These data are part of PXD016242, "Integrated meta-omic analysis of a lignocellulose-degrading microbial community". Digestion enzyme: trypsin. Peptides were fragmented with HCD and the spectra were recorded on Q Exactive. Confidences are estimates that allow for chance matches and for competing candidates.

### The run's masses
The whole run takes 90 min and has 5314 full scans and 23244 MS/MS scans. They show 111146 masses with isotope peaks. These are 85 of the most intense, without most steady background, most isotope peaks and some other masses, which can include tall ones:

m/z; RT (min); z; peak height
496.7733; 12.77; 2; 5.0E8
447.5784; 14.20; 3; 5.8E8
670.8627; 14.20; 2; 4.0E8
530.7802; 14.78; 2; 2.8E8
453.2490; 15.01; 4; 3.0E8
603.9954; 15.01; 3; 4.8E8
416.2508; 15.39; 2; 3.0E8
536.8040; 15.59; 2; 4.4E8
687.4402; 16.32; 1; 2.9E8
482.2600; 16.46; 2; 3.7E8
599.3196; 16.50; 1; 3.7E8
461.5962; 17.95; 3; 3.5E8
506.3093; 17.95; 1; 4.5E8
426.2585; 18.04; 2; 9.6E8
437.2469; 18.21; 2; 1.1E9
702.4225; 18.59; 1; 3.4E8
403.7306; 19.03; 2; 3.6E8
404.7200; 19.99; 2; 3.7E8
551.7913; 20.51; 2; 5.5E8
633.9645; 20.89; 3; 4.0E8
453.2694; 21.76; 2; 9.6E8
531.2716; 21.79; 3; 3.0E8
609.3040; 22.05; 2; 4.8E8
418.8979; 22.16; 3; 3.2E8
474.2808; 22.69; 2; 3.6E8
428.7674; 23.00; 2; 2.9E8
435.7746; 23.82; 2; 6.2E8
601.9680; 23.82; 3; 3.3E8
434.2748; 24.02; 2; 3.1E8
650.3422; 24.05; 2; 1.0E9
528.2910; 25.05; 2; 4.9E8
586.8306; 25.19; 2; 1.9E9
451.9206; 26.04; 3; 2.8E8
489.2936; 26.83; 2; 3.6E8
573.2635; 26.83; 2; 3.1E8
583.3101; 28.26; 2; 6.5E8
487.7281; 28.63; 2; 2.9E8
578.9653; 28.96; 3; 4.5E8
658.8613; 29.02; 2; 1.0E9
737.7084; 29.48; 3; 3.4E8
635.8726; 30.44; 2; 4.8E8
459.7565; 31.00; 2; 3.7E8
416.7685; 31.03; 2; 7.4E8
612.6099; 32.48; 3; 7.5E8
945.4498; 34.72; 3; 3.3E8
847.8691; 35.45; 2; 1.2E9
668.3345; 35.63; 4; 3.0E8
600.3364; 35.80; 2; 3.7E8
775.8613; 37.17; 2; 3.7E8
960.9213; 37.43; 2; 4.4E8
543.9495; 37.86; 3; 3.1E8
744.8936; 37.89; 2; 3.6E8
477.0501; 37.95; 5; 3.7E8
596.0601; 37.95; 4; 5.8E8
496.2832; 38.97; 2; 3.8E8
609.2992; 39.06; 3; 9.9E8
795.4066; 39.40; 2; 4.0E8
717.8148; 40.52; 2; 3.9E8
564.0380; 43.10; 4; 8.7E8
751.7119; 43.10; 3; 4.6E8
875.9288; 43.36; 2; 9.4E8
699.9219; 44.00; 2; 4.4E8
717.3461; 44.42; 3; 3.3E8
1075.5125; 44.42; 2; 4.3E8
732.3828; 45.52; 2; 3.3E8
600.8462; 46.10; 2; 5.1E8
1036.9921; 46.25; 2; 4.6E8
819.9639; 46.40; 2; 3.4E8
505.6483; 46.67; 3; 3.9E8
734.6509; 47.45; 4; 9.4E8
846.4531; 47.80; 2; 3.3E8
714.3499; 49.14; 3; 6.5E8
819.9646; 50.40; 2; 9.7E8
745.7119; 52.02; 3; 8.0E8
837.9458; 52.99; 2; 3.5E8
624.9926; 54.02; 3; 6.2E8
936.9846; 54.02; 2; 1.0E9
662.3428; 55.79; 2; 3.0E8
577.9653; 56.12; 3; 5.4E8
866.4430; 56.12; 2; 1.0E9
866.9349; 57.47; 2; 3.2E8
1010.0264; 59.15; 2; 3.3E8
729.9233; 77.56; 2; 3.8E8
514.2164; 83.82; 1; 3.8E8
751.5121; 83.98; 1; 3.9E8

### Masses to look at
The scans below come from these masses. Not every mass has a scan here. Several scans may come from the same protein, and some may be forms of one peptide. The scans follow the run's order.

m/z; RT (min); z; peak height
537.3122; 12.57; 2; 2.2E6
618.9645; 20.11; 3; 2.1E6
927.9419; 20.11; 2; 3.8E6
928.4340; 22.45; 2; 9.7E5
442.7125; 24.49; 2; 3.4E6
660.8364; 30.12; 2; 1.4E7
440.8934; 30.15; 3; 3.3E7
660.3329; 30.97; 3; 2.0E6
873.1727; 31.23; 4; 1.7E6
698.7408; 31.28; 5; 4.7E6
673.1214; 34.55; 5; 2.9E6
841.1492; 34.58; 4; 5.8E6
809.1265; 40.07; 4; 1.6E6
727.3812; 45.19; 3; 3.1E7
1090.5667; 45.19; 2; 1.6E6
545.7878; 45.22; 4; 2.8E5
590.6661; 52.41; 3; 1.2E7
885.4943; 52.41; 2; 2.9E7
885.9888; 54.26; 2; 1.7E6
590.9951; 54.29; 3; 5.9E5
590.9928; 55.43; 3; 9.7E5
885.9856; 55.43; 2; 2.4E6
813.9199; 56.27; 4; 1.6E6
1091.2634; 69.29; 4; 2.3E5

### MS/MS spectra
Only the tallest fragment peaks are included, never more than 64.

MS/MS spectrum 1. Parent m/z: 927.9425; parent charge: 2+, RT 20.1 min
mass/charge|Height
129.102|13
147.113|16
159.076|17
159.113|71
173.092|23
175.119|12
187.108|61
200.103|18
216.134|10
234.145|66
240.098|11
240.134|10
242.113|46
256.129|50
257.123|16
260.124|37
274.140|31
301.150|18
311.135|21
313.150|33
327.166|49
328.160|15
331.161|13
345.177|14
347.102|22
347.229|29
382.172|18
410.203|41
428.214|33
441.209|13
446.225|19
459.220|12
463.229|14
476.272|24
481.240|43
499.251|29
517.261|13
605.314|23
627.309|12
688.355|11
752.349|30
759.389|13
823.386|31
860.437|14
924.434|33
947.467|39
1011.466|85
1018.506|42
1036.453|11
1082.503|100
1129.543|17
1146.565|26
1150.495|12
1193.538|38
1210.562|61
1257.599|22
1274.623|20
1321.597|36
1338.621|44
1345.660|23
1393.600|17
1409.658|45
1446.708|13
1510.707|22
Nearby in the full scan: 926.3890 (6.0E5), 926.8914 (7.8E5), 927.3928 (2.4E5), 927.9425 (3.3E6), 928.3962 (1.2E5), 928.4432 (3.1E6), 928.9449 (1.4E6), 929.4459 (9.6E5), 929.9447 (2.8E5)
Fragment assignments: 147.11 (y1); 234.15 (y2); 347.23 (y3); 476.27 (y4); 605.31 (y5); 752.35 (y6); 823.39 (y7); 924.43 (y8); 1011.47 (y9); 1082.50 (y10); 1210.56 (y11); 1338.62 (y12); 1409.66 (y13); 1510.71 (y14); 187.11 (b2); 274.14 (b3); 345.18 (b4); 446.23 (b5); 517.26 (b6); 129.10 (y1-H2O); 216.13 (y2-H2O); 688.36 (y6-CH4SO); 759.39 (y7-CH4SO); 860.44 (y8-CH4SO); 947.47 (y9-CH4SO); 1018.51 (y10-CH4SO); 1146.57 (y11-CH4SO); 1193.54 (y11-NH3); 1274.62 (y12-CH4SO); 1321.60 (y12-NH3); 1345.66 (y13-CH4SO); 1446.71 (y14-CH4SO); 256.13 (b3-H2O); 327.17 (b4-H2O); 428.21 (b5-H2O); 499.25 (b6-H2O); 627.31 (b7-H2O); 159.11 (a2); 159.08 (int(SA)); 173.09 (int(AT)); 200.10 (int(AQ)); 242.11 (int(SAT-H2O)); 257.12 (int(QQ)); 260.12 (int(SAT)); 301.15 (int(TAQ)); 328.16 (int(AQQ)); 331.16 (int(SATA))
Peptide matches: {"SVSATAQQASTAM(ox)EEISK": "99%"}

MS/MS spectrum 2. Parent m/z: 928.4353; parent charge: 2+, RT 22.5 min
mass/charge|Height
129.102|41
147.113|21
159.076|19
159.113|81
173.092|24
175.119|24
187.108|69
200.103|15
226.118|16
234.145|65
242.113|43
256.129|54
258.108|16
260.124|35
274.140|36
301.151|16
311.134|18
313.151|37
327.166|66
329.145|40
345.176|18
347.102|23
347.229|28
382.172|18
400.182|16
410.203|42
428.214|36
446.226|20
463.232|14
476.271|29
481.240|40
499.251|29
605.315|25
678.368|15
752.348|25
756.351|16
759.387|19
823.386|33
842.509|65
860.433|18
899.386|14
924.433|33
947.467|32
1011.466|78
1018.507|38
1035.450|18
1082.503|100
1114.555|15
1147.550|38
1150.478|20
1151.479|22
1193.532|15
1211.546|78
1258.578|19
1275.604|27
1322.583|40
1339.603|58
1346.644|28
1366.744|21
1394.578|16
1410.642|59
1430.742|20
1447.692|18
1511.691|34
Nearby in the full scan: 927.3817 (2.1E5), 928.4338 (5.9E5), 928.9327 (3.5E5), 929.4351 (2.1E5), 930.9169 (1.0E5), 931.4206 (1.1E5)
Compared with scan 1, the neutral mass is about 0.99 Da heavier. The peaks in common include scan 1's y3, y4, y5, y6, y7, y8, y9 and y10. Shifted by that mass: scan 1's y11 to 1211.55, y12 to 1339.60, y13 to 1410.64, y14 to 1511.69.
Fragment assignments: 147.11 (y1); 234.15 (y2); 347.23 (y3); 476.27 (y4); 605.32 (y5); 752.35 (y6); 823.39 (y7); 924.43 (y8); 1011.47 (y9); 1082.50 (y10); 1211.55 (y11); 1339.60 (y12); 1410.64 (y13); 1511.69 (y14); 756.35 (y14++); 187.11 (b2); 274.14 (b3); 345.18 (b4); 446.23 (b5); 129.10 (y1-H2O); 759.39 (y7-CH4SO); 860.43 (y8-CH4SO); 947.47 (y9-CH4SO); 1018.51 (y10-CH4SO); 1147.55 (y11-CH4SO); 1193.53 (y11-H2O); 1275.60 (y12-CH4SO); 1322.58 (y12-NH3); 1346.64 (y13-CH4SO); 1447.69 (y14-CH4SO); 256.13 (b3-H2O); 327.17 (b4-H2O); 428.21 (b5-H2O); 499.25 (b6-H2O); 159.11 (a2); 159.08 (int(SA)); 173.09 (int(AT)); 200.10 (int(AQ)); 242.11 (int(SAT-H2O)); 258.11 (int(QQ(deam))); 260.12 (int(SAT)); 301.15 (int(TAQ)); 329.15 (int(AQQ(deam))); 400.18 (int(AQQ(deam)A))
Peptide matches: {"SVSATAQQ(deam)ASTAM(ox)EEISK": "98%"}

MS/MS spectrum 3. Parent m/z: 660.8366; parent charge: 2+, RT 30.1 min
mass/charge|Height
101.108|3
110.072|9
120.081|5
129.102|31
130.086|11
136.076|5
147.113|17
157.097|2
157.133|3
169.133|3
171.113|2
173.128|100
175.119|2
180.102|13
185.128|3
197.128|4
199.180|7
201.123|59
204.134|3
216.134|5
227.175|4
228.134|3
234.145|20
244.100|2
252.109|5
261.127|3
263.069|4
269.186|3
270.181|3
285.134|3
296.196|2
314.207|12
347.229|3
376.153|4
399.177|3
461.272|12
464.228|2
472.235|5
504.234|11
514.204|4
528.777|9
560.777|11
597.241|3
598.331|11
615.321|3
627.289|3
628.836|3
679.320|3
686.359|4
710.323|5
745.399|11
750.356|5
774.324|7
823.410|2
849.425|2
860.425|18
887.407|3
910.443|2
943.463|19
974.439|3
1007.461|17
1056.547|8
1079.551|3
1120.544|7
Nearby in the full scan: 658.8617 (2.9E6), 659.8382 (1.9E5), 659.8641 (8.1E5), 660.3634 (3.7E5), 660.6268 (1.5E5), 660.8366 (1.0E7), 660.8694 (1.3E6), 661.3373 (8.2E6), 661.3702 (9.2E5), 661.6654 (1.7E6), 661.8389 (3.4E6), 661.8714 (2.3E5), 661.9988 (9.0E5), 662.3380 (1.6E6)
Fragment assignments: 147.11 (y1); 234.15 (y2); 347.23 (y3); 461.27 (y4); 598.33 (y5); 745.40 (y6); 860.43 (y7); 1007.46 (y8); 504.23 (y8++); 1120.54 (y9); 560.78 (y9++); 201.12 (b2); 314.21 (b3); 974.44 (b8); 129.10 (y1-H2O); 130.09 (y1-NH3); 216.13 (y2-H2O); 943.46 (y8-CH4SO); 472.24 (y8-CH4SO++); 1056.55 (y9-CH4SO); 528.78 (y9-CH4SO++); 296.20 (b3-H2O); 910.44 (b8-CH4SO); 173.13 (a2); 628.84 (parent-CH4SO++); 199.18 (int(LI-CO)); 227.18 (int(LI)); 228.13 (int(NL)); 252.11 (int(HN)); 261.13 (int(IM(ox))); 263.07 (int(M(ox)D)); 285.13 (int(FH)); 376.15 (int(IM(ox)D)); 399.18 (int(FHN)); 514.20 (int(DFHN)); 101.11 (K immonium); 110.07 (H immonium); 120.08 (F immonium)
Peptide matches: {"SLIM(ox)DFHNLSK": "99%"}

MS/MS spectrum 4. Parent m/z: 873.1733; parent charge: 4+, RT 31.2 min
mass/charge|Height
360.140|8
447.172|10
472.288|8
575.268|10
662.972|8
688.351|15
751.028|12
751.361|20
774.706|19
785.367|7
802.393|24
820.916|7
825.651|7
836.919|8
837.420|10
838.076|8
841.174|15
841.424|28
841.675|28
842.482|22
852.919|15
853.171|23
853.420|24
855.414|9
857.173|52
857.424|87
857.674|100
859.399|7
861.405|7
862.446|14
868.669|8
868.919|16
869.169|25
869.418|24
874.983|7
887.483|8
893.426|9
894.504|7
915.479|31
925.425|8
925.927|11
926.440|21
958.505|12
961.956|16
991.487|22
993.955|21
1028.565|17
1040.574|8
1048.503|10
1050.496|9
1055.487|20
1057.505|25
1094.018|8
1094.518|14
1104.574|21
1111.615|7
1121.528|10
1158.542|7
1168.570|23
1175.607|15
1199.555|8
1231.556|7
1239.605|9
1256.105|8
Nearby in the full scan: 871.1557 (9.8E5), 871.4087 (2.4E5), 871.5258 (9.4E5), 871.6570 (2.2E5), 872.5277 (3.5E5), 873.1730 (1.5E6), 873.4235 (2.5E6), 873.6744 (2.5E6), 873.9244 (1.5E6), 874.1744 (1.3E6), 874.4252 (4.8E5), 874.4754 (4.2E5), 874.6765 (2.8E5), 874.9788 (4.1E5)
Fragment assignments: 926.44 (y7); 1055.49 (y8); 1168.57 (y9); 1239.61 (y10); 925.43 (y15++); 993.96 (y16++); 662.97 (y16+++); 1050.50 (y17++); 1094.02 (y18++); 1231.56 (y20++); 575.27 (b5); 688.35 (b6); 802.39 (b7); 915.48 (b8); 1028.57 (b9); 1175.61 (b10); 820.92 (b14++); 1057.51 (b18++); 751.03 (b19+++); 774.71 (b20+++); 855.41 (b22+++); 1199.56 (y20-CH4SO++); 785.37 (b7-NH3); 1048.50 (b18-H2O++); 887.48 (a8); 857.17 (parent-CH4SO++++); 868.67 (parent-H2O++++); 868.92 (parent-NH3++++); 360.14 (int(TEE)); 447.17 (int(STEE)); 751.36 (b19+++ 13C); 857.42 (parent-CH4SO++++ 13C); 857.67 (parent-CH4SO++++ 13C2); 869.17 (parent-NH3++++ 13C); 869.42 (parent-NH3++++ 13C2); 925.93 (y15++ 13C); 1094.52 (y18++ 13C)
Peptide matches: {"KSTEEINILM(ox)QSIHEESQHAIESMEIM(diox)RK": "45%", "KSTEEINILM(ox)QSIHEESQHAIESM(diox)EIMRK": "45%"}
The peaks do not settle the modification site.

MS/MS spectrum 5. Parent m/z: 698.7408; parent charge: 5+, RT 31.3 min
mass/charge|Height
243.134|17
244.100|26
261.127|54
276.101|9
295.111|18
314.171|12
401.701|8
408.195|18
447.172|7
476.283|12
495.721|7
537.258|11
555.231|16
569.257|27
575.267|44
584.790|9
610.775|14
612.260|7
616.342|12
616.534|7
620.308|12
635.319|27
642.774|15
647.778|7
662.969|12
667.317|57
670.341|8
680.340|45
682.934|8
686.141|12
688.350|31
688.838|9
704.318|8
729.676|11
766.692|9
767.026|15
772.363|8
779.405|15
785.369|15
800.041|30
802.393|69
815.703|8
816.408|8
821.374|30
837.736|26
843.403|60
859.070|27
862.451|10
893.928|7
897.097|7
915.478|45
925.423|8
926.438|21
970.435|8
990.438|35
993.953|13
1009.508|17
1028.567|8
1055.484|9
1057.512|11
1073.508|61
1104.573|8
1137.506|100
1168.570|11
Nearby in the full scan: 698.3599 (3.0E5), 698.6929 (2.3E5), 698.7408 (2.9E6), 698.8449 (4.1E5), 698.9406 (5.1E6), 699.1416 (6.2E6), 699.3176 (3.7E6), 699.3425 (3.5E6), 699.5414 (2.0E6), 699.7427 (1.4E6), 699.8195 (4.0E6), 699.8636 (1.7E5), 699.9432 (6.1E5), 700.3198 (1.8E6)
Fragment assignments: 926.44 (y7); 1055.48 (y8); 1168.57 (y9); 584.79 (y9++); 620.31 (y10++); 688.84 (y11++); 925.42 (y15++); 993.95 (y16++); 662.97 (y16+++); 729.68 (y18+++); 772.36 (y19+++); 821.37 (y20+++); 859.07 (y21+++); 575.27 (b5); 688.35 (b6); 802.39 (b7); 401.70 (b7++); 915.48 (b8); 1028.57 (b9); 1057.51 (b18++); 670.34 (b6-H2O); 785.37 (b7-NH3); 314.17 (int(AIE)); 447.17 (int(STEE))
Peptide matches: {"KSTEEINILM(ox)QSIHEESQHAIESM(diox)EIMRK": "50%", "KSTEEINILM(ox)QSIHEESQHAIESMEIM(diox)RK": "35%"}
The peaks do not settle the modification site.

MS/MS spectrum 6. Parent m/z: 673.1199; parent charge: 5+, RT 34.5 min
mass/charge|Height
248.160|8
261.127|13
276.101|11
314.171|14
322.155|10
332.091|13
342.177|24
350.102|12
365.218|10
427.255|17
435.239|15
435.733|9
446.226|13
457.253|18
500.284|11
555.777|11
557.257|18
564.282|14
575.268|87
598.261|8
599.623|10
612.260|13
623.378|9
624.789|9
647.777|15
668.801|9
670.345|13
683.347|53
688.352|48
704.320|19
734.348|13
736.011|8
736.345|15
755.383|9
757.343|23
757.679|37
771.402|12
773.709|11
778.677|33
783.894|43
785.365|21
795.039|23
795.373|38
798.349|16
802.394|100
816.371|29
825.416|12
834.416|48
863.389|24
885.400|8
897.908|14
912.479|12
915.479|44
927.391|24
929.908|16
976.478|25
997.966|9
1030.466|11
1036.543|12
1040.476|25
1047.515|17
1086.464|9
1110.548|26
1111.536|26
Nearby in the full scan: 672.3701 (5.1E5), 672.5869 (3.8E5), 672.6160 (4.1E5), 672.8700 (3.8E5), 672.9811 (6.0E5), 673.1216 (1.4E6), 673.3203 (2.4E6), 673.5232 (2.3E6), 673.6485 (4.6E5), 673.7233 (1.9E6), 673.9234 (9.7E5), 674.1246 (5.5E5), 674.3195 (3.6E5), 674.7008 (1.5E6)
Fragment assignments: 798.35 (y6); 927.39 (y7); 1040.48 (y8); 624.79 (y10++); 929.91 (y15++); 778.68 (y19+++); 816.37 (y20+++); 446.23 (b4); 575.27 (b5); 688.35 (b6); 802.39 (b7); 915.48 (b8); 557.26 (b5-H2O); 670.35 (b6-H2O); 785.37 (b7-NH3); 314.17 (int(AIE))
Peptide matches: {"KSTEEINILM(ox)QSIHEESQHAIESM(diox)EIMR": "25%", "KSTEEINILM(ox)QSIHEESQHAIESMEIM(diox)R": "10%"}
The peaks do not settle the modification site.

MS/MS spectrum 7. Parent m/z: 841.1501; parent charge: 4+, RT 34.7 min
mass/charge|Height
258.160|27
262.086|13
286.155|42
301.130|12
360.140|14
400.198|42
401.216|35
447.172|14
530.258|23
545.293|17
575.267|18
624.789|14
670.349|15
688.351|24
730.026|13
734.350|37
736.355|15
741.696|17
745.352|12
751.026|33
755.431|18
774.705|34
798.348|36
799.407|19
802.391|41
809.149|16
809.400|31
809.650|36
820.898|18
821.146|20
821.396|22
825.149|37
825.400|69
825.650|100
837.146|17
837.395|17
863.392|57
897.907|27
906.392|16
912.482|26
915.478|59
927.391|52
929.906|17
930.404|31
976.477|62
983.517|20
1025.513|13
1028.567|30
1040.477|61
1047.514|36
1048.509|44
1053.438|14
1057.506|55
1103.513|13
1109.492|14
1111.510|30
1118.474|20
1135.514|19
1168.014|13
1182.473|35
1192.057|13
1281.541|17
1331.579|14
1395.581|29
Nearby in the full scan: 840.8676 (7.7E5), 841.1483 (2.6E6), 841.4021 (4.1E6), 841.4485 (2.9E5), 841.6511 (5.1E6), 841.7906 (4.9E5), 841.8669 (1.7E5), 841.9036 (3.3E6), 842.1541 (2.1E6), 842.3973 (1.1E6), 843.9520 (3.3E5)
Fragment assignments: 798.35 (y6); 927.39 (y7); 1040.48 (y8); 1111.51 (y9); 624.79 (y10++); 929.91 (y15++); 575.27 (b5); 688.35 (b6); 802.39 (b7); 915.48 (b8); 1028.57 (b9); 1057.51 (b18++); 751.03 (b19+++); 774.71 (b20+++); 1048.51 (b18-H2O++); 825.15 (parent-CH4SO++++); 360.14 (int(TEE)); 447.17 (int(STEE)); 825.40 (parent-CH4SO++++ 13C); 825.65 (parent-CH4SO++++ 13C2); 930.40 (y15++ 13C)
Peptide matches: {"KSTEEINILM(ox)QSIHEESQHAIESM(diox)EIMR": "25%", "KSTEEINILM(ox)QSIHEESQHAIESMEIM(diox)R": "15%"}
The peaks do not settle the modification site.

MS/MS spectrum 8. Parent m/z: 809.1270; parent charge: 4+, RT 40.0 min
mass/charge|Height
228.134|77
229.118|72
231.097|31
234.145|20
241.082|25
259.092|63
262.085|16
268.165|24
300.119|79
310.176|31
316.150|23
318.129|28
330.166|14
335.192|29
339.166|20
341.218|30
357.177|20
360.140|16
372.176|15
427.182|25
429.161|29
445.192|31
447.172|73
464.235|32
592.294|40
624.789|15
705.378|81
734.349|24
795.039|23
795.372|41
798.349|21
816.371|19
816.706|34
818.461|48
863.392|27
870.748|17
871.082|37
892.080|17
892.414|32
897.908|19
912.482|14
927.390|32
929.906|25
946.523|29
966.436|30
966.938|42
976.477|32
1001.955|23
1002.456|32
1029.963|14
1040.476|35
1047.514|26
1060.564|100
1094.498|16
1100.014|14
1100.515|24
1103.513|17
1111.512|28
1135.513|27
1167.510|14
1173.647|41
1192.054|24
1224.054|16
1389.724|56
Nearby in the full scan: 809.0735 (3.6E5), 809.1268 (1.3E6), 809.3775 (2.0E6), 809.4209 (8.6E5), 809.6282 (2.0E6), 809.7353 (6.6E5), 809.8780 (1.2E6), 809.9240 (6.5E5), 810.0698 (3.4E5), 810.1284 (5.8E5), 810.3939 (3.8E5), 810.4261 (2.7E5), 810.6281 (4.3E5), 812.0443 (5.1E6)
Fragment assignments: 798.35 (y6); 927.39 (y7); 1040.48 (y8); 1111.51 (y9); 624.79 (y10++); 929.91 (y15++); 1029.96 (y17++); 1167.51 (y19++); 1224.05 (y20++); 816.37 (y20+++); 892.08 (y22+++); 318.13 (b3); 447.17 (b4); 1135.51 (y19-CH4SO++); 1192.05 (y20-CH4SO++); 300.12 (b3-H2O); 429.16 (b4-H2O); 330.17 (int(IES)); 339.17 (int(EIN-H2O)); 341.22 (int(INI)); 357.18 (int(EIN)); 360.14 (int(TEE)); 372.18 (int(EEI)); 816.71 (y20+++ 13C); 892.41 (y22+++ 13C)
Peptide matches: {"STEEINILM(ox)QSIHEESQHAIESM(diox)EIMR": "50%", "STEEINILM(ox)QSIHEESQHAIESMEIM(diox)R": "35%"}
The peaks do not settle the modification site.

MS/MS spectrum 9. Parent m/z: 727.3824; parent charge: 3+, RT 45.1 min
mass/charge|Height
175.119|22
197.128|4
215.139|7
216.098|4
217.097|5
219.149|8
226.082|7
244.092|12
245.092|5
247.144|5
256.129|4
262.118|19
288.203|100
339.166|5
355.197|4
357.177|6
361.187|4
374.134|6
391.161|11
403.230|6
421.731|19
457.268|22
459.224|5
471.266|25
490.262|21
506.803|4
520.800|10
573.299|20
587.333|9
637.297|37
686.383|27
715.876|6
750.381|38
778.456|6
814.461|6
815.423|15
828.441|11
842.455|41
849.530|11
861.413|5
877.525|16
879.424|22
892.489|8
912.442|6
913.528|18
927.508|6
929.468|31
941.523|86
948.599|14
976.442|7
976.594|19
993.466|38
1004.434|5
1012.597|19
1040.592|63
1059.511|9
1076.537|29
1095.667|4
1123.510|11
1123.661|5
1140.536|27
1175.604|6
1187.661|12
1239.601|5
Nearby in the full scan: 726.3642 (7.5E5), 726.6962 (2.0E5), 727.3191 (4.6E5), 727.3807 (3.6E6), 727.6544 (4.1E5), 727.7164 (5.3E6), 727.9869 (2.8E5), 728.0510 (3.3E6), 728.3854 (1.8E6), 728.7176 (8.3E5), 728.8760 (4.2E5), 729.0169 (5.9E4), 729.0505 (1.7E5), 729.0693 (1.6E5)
Fragment assignments: 175.12 (y1); 288.20 (y2); 403.23 (y3); 490.26 (y4); 637.30 (y5); 750.38 (y6); 879.42 (y7); 993.47 (y8); 1140.54 (y9); 1239.60 (y10); 587.33 (b5); 842.46 (b8); 421.73 (b8++); 941.52 (b9); 471.27 (b9++); 1040.59 (b10); 520.80 (b10++); 1187.66 (b11); 715.88 (b13++); 573.30 (y5-CH4SO); 686.38 (y6-CH4SO); 815.42 (y7-CH4SO); 861.41 (y7-H2O); 929.47 (y8-CH4SO); 976.44 (y8-NH3); 1076.54 (y9-CH4SO); 1123.51 (y9-NH3); 1175.60 (y10-CH4SO); 778.46 (b8-CH4SO); 877.53 (b9-CH4SO); 976.59 (b10-CH4SO); 1123.66 (b11-CH4SO); 814.46 (a8); 913.53 (a9); 1012.60 (a10); 216.10 (int(NE-CO)); 219.15 (int(VF-CO)); 226.08 (int(NE-H2O)); 244.09 (int(NE)); 247.14 (int(VF)); 256.13 (int(PSA)); 262.12 (int(FN)); 339.17 (int(NEL-H2O)); 355.20 (int(PSAV)); 357.18 (int(NEL)); 361.19 (int(VFN)); 391.16 (int(FNE))
Peptide matches: {"LGM(ox)LRPSAVVFNELM(ox)SDIR": "99%"}

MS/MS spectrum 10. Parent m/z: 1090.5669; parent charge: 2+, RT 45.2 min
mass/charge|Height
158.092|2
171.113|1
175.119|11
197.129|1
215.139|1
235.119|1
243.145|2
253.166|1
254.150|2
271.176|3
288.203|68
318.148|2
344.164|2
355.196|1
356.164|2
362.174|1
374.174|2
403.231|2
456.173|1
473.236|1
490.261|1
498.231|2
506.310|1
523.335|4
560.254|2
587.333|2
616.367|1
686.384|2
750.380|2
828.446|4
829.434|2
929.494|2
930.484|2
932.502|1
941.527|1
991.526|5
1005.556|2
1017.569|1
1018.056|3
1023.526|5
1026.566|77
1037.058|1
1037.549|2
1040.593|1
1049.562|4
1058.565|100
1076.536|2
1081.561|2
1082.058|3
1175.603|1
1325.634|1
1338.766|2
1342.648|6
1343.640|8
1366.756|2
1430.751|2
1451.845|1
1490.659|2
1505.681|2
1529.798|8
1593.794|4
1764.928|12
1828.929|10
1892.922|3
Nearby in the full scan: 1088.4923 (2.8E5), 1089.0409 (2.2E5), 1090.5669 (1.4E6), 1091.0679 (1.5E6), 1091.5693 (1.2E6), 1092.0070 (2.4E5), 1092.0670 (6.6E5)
Same neutral mass as scan 9, in a different charge state and at about the same time. Recurring here: scan 9's b5, b9, b10, y1, y2, y3, y4 and y6.
Fragment assignments: 175.12 (y1); 288.20 (y2); 403.23 (y3); 490.26 (y4); 750.38 (y6); 1593.79 (y14); 171.11 (b2); 318.15 (b3); 587.33 (b5); 941.53 (b9); 1040.59 (b10); 1430.75 (b13); 1892.92 (b17); 158.09 (y1-NH3); 271.18 (y2-NH3); 473.24 (y4-NH3); 686.38 (y6-CH4SO); 1076.54 (y9-CH4SO); 1175.60 (y10-CH4SO); 1529.80 (y14-CH4SO); 254.15 (b3-CH4SO); 523.34 (b5-CH4SO); 1366.76 (b13-CH4SO); 1828.93 (b17-CH4SO); 1058.57 (parent-CH4SO++); 1081.56 (parent-H2O++); 1082.06 (parent-NH3++); 355.20 (int(PSAV))
Peptide matches: {"LGM(ox)LRPSAVVFNELM(ox)SDIR": "99%"}

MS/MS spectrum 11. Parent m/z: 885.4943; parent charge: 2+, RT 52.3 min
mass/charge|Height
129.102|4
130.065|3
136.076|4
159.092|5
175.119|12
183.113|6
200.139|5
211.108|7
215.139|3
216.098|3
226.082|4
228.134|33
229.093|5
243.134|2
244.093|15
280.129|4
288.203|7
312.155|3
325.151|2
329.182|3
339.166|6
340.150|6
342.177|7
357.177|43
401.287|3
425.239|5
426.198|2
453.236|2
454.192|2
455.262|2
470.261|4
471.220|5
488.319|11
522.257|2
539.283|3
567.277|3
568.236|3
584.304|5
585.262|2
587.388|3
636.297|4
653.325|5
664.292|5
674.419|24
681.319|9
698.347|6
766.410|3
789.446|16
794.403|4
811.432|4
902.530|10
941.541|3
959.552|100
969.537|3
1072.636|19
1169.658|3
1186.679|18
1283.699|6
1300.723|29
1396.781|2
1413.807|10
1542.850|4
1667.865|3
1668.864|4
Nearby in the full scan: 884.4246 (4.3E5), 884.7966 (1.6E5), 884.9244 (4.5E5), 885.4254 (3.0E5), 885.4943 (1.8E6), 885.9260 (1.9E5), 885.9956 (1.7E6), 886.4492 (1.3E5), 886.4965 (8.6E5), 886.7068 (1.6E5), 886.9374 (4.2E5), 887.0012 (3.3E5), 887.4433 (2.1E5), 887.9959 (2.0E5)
Fragment assignments: 175.12 (y1); 288.20 (y2); 401.29 (y3); 488.32 (y4); 587.39 (y5); 674.42 (y6); 789.45 (y7); 902.53 (y8); 959.55 (y9); 1072.64 (y10); 1186.68 (y11); 1300.72 (y12); 1413.81 (y13); 1542.85 (y14); 228.13 (b2); 357.18 (b3); 470.26 (b4); 584.30 (b5); 698.35 (b6); 811.43 (b7); 941.54 (y9-H2O); 1169.66 (y11-NH3); 1283.70 (y12-NH3); 1396.78 (y13-NH3); 211.11 (b2-NH3); 339.17 (b3-H2O); 340.15 (b3-NH3); 453.24 (b4-NH3); 567.28 (b5-NH3); 681.32 (b6-NH3); 794.40 (b7-NH3); 200.14 (a2); 329.18 (a3); 215.14 (int(EL-CO)); 216.10 (int(NE-CO)); 226.08 (int(NE-H2O)); 229.09 (int(NN)); 243.13 (int(EL)); 244.09 (int(NE)); 342.18 (int(LNN)); 455.26 (int(LNNI)); 471.22 (int(NELN))
Peptide matches: {"INELNNIGLDSVSILR": "99%"}

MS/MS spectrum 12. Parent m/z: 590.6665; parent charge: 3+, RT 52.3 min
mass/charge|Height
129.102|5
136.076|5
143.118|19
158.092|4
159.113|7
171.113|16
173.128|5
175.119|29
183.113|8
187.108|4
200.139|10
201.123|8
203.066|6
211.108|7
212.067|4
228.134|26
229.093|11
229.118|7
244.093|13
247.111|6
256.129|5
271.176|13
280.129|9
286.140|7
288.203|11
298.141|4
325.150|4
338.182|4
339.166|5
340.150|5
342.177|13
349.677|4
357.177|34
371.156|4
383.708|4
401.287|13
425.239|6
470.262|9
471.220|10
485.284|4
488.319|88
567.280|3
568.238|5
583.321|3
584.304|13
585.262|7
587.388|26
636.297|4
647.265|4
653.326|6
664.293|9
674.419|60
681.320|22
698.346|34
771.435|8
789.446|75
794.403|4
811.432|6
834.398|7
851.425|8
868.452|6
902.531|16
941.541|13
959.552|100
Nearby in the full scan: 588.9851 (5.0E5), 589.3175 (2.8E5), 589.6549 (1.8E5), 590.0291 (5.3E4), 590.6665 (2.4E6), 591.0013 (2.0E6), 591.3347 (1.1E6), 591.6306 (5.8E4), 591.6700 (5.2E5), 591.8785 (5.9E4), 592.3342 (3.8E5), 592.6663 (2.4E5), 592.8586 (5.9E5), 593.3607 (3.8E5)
The same neutral mass as scan 11, at another charge and at about the same time. Recurring here: scan 11's y2, y3, y4, y5, y6, y7, y8 and y9.
Fragment assignments: 175.12 (y1); 288.20 (y2); 401.29 (y3); 488.32 (y4); 587.39 (y5); 674.42 (y6); 789.45 (y7); 902.53 (y8); 959.55 (y9); 228.13 (b2); 357.18 (b3); 470.26 (b4); 584.30 (b5); 698.35 (b6); 811.43 (b7); 868.45 (b8); 158.09 (y1-NH3); 271.18 (y2-NH3); 771.44 (y7-H2O); 941.54 (y9-H2O); 211.11 (b2-NH3); 339.17 (b3-H2O); 340.15 (b3-NH3); 567.28 (b5-NH3); 681.32 (b6-NH3); 794.40 (b7-NH3); 851.43 (b8-NH3); 200.14 (a2); 143.12 (int(IG-CO)); 159.11 (int(SV-CO)); 171.11 (int(IG)); 173.13 (int(SI-CO)); 183.11 (int(SI-H2O)); 187.11 (int(SV)); 201.12 (int(SI)); 203.07 (int(DS)); 229.09 (int(NN)); 229.12 (int(LD)); 244.09 (int(NE)); 286.14 (int(GLD)); 342.18 (int(LNN)); 471.22 (int(NELN))
Peptide matches: {"INELNNIGLDSVSILR": "99%"}

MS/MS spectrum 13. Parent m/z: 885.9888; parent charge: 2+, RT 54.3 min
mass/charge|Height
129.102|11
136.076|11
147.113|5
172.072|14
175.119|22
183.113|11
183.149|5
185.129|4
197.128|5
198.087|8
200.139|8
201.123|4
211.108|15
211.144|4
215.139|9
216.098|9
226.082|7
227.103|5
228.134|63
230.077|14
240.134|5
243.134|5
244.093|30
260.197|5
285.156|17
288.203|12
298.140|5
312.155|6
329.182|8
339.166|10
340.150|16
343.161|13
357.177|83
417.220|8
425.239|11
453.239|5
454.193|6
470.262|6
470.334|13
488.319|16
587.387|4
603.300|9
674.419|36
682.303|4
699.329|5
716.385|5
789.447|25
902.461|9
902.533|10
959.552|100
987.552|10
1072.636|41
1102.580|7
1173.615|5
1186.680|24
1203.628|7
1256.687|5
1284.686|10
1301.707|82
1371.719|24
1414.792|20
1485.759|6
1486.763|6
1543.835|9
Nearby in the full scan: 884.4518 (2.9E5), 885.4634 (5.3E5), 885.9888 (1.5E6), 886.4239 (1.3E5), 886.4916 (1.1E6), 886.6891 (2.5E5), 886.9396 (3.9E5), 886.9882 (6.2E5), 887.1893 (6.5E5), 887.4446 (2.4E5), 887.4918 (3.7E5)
Compared with scan 12, this peptide measures about 0.99 Da heavier. Shared peaks include that scan's y1, y2, y4, y5, y6, y7, y8 and y9. Moved by the same mass: scan 12's b6 to 699.33.
Fragment assignments: 175.12 (y1); 288.20 (y2); 488.32 (y4); 587.39 (y5); 674.42 (y6); 789.45 (y7); 902.53 (y8); 959.55 (y9); 1072.64 (y10); 1186.68 (y11); 1301.71 (y12); 1414.79 (y13); 1543.84 (y14); 228.13 (b2); 357.18 (b3); 470.26 (b4); 699.33 (b6); 1284.69 (y12-NH3); 211.11 (b2-NH3); 339.17 (b3-H2O); 340.15 (b3-NH3); 453.24 (b4-NH3); 682.30 (b6-NH3); 200.14 (a2); 329.18 (a3); 183.11 (int(SI-H2O)); 201.12 (int(SI)); 215.14 (int(EL-CO)); 216.10 (int(NE-CO)); 226.08 (int(NE-H2O)); 230.08 (int(N(deam)N)); 243.13 (int(EL)); 244.09 (int(NE)); 285.16 (int(NIG)); 343.16 (int(LN(deam)N))
Peptide matches: {"INELN(deam)NIGLDSVSILR": "98%"}

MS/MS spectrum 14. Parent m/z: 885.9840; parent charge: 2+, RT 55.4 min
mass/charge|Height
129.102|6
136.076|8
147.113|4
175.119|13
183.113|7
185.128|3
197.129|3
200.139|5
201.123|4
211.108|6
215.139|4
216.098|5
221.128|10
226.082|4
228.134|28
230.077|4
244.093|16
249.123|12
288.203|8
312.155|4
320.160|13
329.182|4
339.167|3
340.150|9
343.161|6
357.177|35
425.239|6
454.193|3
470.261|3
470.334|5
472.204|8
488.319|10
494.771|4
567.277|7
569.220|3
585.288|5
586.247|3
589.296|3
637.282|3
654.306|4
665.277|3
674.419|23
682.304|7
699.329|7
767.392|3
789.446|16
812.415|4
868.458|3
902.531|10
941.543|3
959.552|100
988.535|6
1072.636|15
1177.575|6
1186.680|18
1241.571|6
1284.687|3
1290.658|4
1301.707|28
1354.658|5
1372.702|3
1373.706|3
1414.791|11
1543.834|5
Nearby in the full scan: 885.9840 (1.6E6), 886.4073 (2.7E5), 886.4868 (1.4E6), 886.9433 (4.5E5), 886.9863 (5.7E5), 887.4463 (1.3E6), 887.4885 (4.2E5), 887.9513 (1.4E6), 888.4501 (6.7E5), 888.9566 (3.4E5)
Same precursor as scan 13. Recurring here: that scan's y7, y8, y9, y10, y11, y12, y13 and y14.
Fragment assignments: 175.12 (y1); 288.20 (y2); 488.32 (y4); 674.42 (y6); 789.45 (y7); 902.53 (y8); 959.55 (y9); 1072.64 (y10); 1186.68 (y11); 1301.71 (y12); 1414.79 (y13); 1543.83 (y14); 228.13 (b2); 357.18 (b3); 470.26 (b4); 585.29 (b5); 699.33 (b6); 812.42 (b7); 941.54 (y9-H2O); 1284.69 (y12-NH3); 211.11 (b2-NH3); 339.17 (b3-H2O); 340.15 (b3-NH3); 567.28 (b5-H2O); 682.30 (b6-NH3); 200.14 (a2); 329.18 (a3); 183.11 (int(SI-H2O)); 201.12 (int(SI)); 216.10 (int(NE-CO)); 226.08 (int(NE-H2O)); 230.08 (int(N(deam)N)); 244.09 (int(NE)); 343.16 (int(LN(deam)N)); 472.20 (int(NELN(deam)))
Peptide matches: {"INELN(deam)NIGLDSVSILR": "99%"}

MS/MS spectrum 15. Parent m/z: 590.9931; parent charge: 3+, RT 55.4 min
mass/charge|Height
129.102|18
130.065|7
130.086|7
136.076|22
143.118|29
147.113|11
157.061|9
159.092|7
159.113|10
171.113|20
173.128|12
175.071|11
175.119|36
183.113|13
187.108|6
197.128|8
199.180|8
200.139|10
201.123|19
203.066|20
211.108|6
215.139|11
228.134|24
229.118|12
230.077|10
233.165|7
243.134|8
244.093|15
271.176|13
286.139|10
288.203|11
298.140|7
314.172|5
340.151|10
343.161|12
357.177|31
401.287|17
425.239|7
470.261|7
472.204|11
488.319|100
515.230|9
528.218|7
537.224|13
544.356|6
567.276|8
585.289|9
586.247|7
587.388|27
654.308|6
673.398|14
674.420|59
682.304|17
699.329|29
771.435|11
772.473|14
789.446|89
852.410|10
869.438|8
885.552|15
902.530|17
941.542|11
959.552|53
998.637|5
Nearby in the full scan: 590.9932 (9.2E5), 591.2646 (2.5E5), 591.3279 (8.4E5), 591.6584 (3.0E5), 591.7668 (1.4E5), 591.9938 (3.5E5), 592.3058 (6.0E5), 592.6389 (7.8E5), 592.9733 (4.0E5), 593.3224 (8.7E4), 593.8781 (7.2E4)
Same neutral mass as scan 14, at another charge and at about the same time. Shared peaks include that scan's b6, y1, y2, y4, y6, y7, y8 and y9.
Fragment assignments: 175.12 (y1); 288.20 (y2); 401.29 (y3); 488.32 (y4); 587.39 (y5); 674.42 (y6); 789.45 (y7); 902.53 (y8); 959.55 (y9); 228.13 (b2); 357.18 (b3); 470.26 (b4); 585.29 (b5); 699.33 (b6); 869.44 (b8); 271.18 (y2-NH3); 771.44 (y7-H2O); 941.54 (y9-H2O); 211.11 (b2-NH3); 340.15 (b3-NH3); 567.28 (b5-H2O); 682.30 (b6-NH3); 852.41 (b8-NH3); 200.14 (a2); 143.12 (int(IG-CO)); 159.11 (int(SV-CO)); 171.11 (int(IG)); 173.13 (int(SI-CO)); 175.07 (int(DS-CO)); 183.11 (int(SI-H2O)); 187.11 (int(SV)); 201.12 (int(SI)); 203.07 (int(DS)); 215.14 (int(EL-CO)); 229.12 (int(LN(deam))); 230.08 (int(N(deam)N)); 243.13 (int(EL)); 244.09 (int(NE)); 286.14 (int(GLD)); 343.16 (int(LN(deam)N)); 472.20 (int(NELN(deam)))
Peptide matches: {"INELN(deam)NIGLDSVSILR": "85%", "INELNN(deam)IGLDSVSILR": "15%"}
The peaks do not settle the modification site.

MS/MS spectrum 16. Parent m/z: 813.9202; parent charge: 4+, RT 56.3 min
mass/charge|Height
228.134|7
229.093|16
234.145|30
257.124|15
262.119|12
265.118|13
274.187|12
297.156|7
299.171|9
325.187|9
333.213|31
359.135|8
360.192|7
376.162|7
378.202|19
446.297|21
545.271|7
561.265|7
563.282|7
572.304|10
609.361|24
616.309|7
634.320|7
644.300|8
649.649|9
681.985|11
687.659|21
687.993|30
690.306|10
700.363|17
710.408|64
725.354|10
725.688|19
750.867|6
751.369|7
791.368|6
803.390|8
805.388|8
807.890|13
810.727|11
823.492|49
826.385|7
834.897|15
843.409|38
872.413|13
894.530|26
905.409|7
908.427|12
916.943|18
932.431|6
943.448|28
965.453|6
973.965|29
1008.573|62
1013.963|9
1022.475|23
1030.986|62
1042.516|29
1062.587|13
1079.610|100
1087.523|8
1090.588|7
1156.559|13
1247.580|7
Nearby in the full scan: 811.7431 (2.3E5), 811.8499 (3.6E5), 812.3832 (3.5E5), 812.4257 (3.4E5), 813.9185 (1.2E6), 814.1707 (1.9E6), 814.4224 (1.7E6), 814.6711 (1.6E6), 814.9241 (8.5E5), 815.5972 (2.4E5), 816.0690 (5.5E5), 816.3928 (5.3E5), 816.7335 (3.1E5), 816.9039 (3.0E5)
Fragment assignments: 234.15 (y2); 333.21 (y3); 446.30 (y4); 609.36 (y5); 710.41 (y6); 823.49 (y7); 894.53 (y8); 1008.57 (y9); 1079.61 (y10); 572.30 (b5); 700.36 (b6); 872.41 (b8); 943.45 (b9); 1042.52 (b10); 1156.56 (b11); 750.87 (b14++); 807.89 (b15++); 843.41 (b16++); 916.94 (b17++); 973.97 (b18++); 649.65 (b18+++); 1030.99 (b19++); 687.66 (b19+++); 1087.52 (b20++); 725.35 (b20+++); 810.73 (b23+++); 1062.59 (y10-NH3); 634.32 (b12-NH3++); 834.90 (b16-NH3++); 908.43 (b17-NH3++); 965.45 (b18-NH3++); 1022.48 (b19-NH3++); 228.13 (int(NI)); 229.09 (int(NN)); 257.12 (int(ANA)); 262.12 (int(FN)); 265.12 (int(TY)); 299.17 (int(NIA)); 360.19 (int(ITY-H2O)); 376.16 (int(FNN)); 378.20 (int(ITY)); 687.99 (b19+++ 13C); 725.69 (b20+++ 13C); 751.37 (b14++ 13C)
Peptide matches: {"KVSQEQN(deam)GAVNKTDNAFNNIANAITYIVSK": "95%"}

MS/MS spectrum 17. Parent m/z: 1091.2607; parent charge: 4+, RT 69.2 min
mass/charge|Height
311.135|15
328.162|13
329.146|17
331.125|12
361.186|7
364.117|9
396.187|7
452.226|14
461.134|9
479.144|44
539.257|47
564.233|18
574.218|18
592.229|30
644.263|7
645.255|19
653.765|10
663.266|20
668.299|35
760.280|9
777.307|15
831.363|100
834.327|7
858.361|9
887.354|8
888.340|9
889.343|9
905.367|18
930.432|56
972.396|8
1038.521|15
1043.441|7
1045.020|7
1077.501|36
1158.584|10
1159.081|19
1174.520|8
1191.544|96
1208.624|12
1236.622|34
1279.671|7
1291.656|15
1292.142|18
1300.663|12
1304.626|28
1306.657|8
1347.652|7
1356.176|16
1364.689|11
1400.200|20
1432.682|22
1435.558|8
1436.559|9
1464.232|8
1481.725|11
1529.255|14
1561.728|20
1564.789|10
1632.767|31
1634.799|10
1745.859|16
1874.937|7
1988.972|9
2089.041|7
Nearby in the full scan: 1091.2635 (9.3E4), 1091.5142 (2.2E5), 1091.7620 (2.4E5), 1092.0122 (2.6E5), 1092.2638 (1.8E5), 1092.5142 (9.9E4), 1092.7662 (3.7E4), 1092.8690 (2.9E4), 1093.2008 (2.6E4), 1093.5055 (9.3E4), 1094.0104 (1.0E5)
Fragment assignments: 452.23 (y3); 539.26 (y4); 668.30 (y5); 831.36 (y6); 930.43 (y7); 1077.50 (y8); 1191.54 (y9); 1304.63 (y10); 1432.68 (y11); 1561.73 (y12); 1632.77 (y13); 1745.86 (y14); 1988.97 (y16); 1158.58 (y19++); 1236.62 (y21++); 1300.66 (y22++); 1364.69 (y23++); 1400.20 (y24++); 1464.23 (y25++); 364.12 (b3); 479.14 (b4); 592.23 (b5); 663.27 (b6); 777.31 (b7); 834.33 (b8); 905.37 (b9); 1435.56 (b14); 1174.52 (y9-NH3); 1291.66 (y22-H2O++); 1292.14 (y22-NH3++); 1356.18 (y23-NH3++); 461.13 (b4-H2O); 574.22 (b5-H2O); 645.26 (b6-H2O); 760.28 (b7-NH3); 887.35 (b9-H2O); 888.34 (b9-NH3); 564.23 (a5); 311.14 (int(QAE-H2O)); 328.16 (int(QAQ)); 329.15 (int(QAE)); 331.13 (int(SDQ)); 361.19 (int(NFV)); 889.34 (b9-NH3 13C); 1159.08 (y19++ 13C); 1436.56 (b14 13C)
Peptide matches: {"TM(ox)DDIANGASDQAEQAQQGVEVVDKLAEQINFVYESYNR": "99%"}

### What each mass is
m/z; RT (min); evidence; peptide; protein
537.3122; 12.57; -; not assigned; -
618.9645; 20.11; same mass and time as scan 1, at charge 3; SVSATAQQASTAM(ox)EEISK; Methyl-accepting chemotaxis sensory transducer (A3DK72)
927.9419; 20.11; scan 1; SVSATAQQASTAM(ox)EEISK; Methyl-accepting chemotaxis sensory transducer (A3DK72)
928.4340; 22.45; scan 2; SVSATAQQ(deam)ASTAM(ox)EEISK; Methyl-accepting chemotaxis sensory transducer (A3DK72)
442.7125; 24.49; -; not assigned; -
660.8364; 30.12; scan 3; SLIM(ox)DFHNLSK; Methyl-accepting chemotaxis sensory transducer (A3DK72)
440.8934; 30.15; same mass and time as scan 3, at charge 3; SLIM(ox)DFHNLSK; Methyl-accepting chemotaxis sensory transducer (A3DK72)
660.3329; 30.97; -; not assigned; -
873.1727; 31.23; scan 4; KSTEEINILM(ox)QSIHEESQHAIESMEIM(diox)RK (site uncertain); Methyl-accepting chemotaxis sensory transducer (A3DK72)
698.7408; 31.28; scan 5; KSTEEINILM(ox)QSIHEESQHAIESM(diox)EIMRK (site uncertain); Methyl-accepting chemotaxis sensory transducer (A3DK72)
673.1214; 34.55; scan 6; KSTEEINILM(ox)QSIHEESQHAIESM(diox)EIMR (only a guess); Methyl-accepting chemotaxis sensory transducer (A3DK72), if the peptide is right
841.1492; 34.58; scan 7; KSTEEINILM(ox)QSIHEESQHAIESM(diox)EIMR (only a guess); Methyl-accepting chemotaxis sensory transducer (A3DK72), if the peptide is right
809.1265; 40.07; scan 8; STEEINILM(ox)QSIHEESQHAIESM(diox)EIMR (site uncertain); Methyl-accepting chemotaxis sensory transducer (A3DK72)
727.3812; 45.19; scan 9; LGM(ox)LRPSAVVFNELM(ox)SDIR; Methyl-accepting chemotaxis sensory transducer (A3DK72)
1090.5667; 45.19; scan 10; LGM(ox)LRPSAVVFNELM(ox)SDIR; Methyl-accepting chemotaxis sensory transducer (A3DK72)
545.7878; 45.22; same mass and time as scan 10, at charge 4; LGM(ox)LRPSAVVFNELM(ox)SDIR; Methyl-accepting chemotaxis sensory transducer (A3DK72)
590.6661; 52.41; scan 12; INELNNIGLDSVSILR; Methyl-accepting chemotaxis sensory transducer (A3DK72)
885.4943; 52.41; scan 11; INELNNIGLDSVSILR; Methyl-accepting chemotaxis sensory transducer (A3DK72)
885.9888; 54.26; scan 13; INELN(deam)NIGLDSVSILR; Methyl-accepting chemotaxis sensory transducer (A3DK72)
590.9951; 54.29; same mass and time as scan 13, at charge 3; INELN(deam)NIGLDSVSILR; Methyl-accepting chemotaxis sensory transducer (A3DK72)
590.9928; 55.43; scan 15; INELN(deam)NIGLDSVSILR (site uncertain); Methyl-accepting chemotaxis sensory transducer (A3DK72)
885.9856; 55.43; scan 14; INELN(deam)NIGLDSVSILR; Methyl-accepting chemotaxis sensory transducer (A3DK72)
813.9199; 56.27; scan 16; KVSQEQN(deam)GAVNKTDNAFNNIANAITYIVSK; Methyl-accepting chemotaxis sensory transducer (A3DK72)
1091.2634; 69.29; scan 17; TM(ox)DDIANGASDQAEQAQQGVEVVDKLAEQINFVYESYNR; Methyl-accepting chemotaxis sensory transducer (A3DK72)

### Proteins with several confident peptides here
- Scans 1, 2, 3, 4, 5, 8, 9, 10, 11, 12, 13, 14, 15, 16 and 17: 8 peptides of Methyl-accepting chemotaxis sensory transducer (Cthe_3156, A3DK72, Acetivibrio thermocellus). These scans cover residues 88-117, 125-181, 189-204 and 282-339 of its 416 residues. Scans 6 and 7 may belong here too.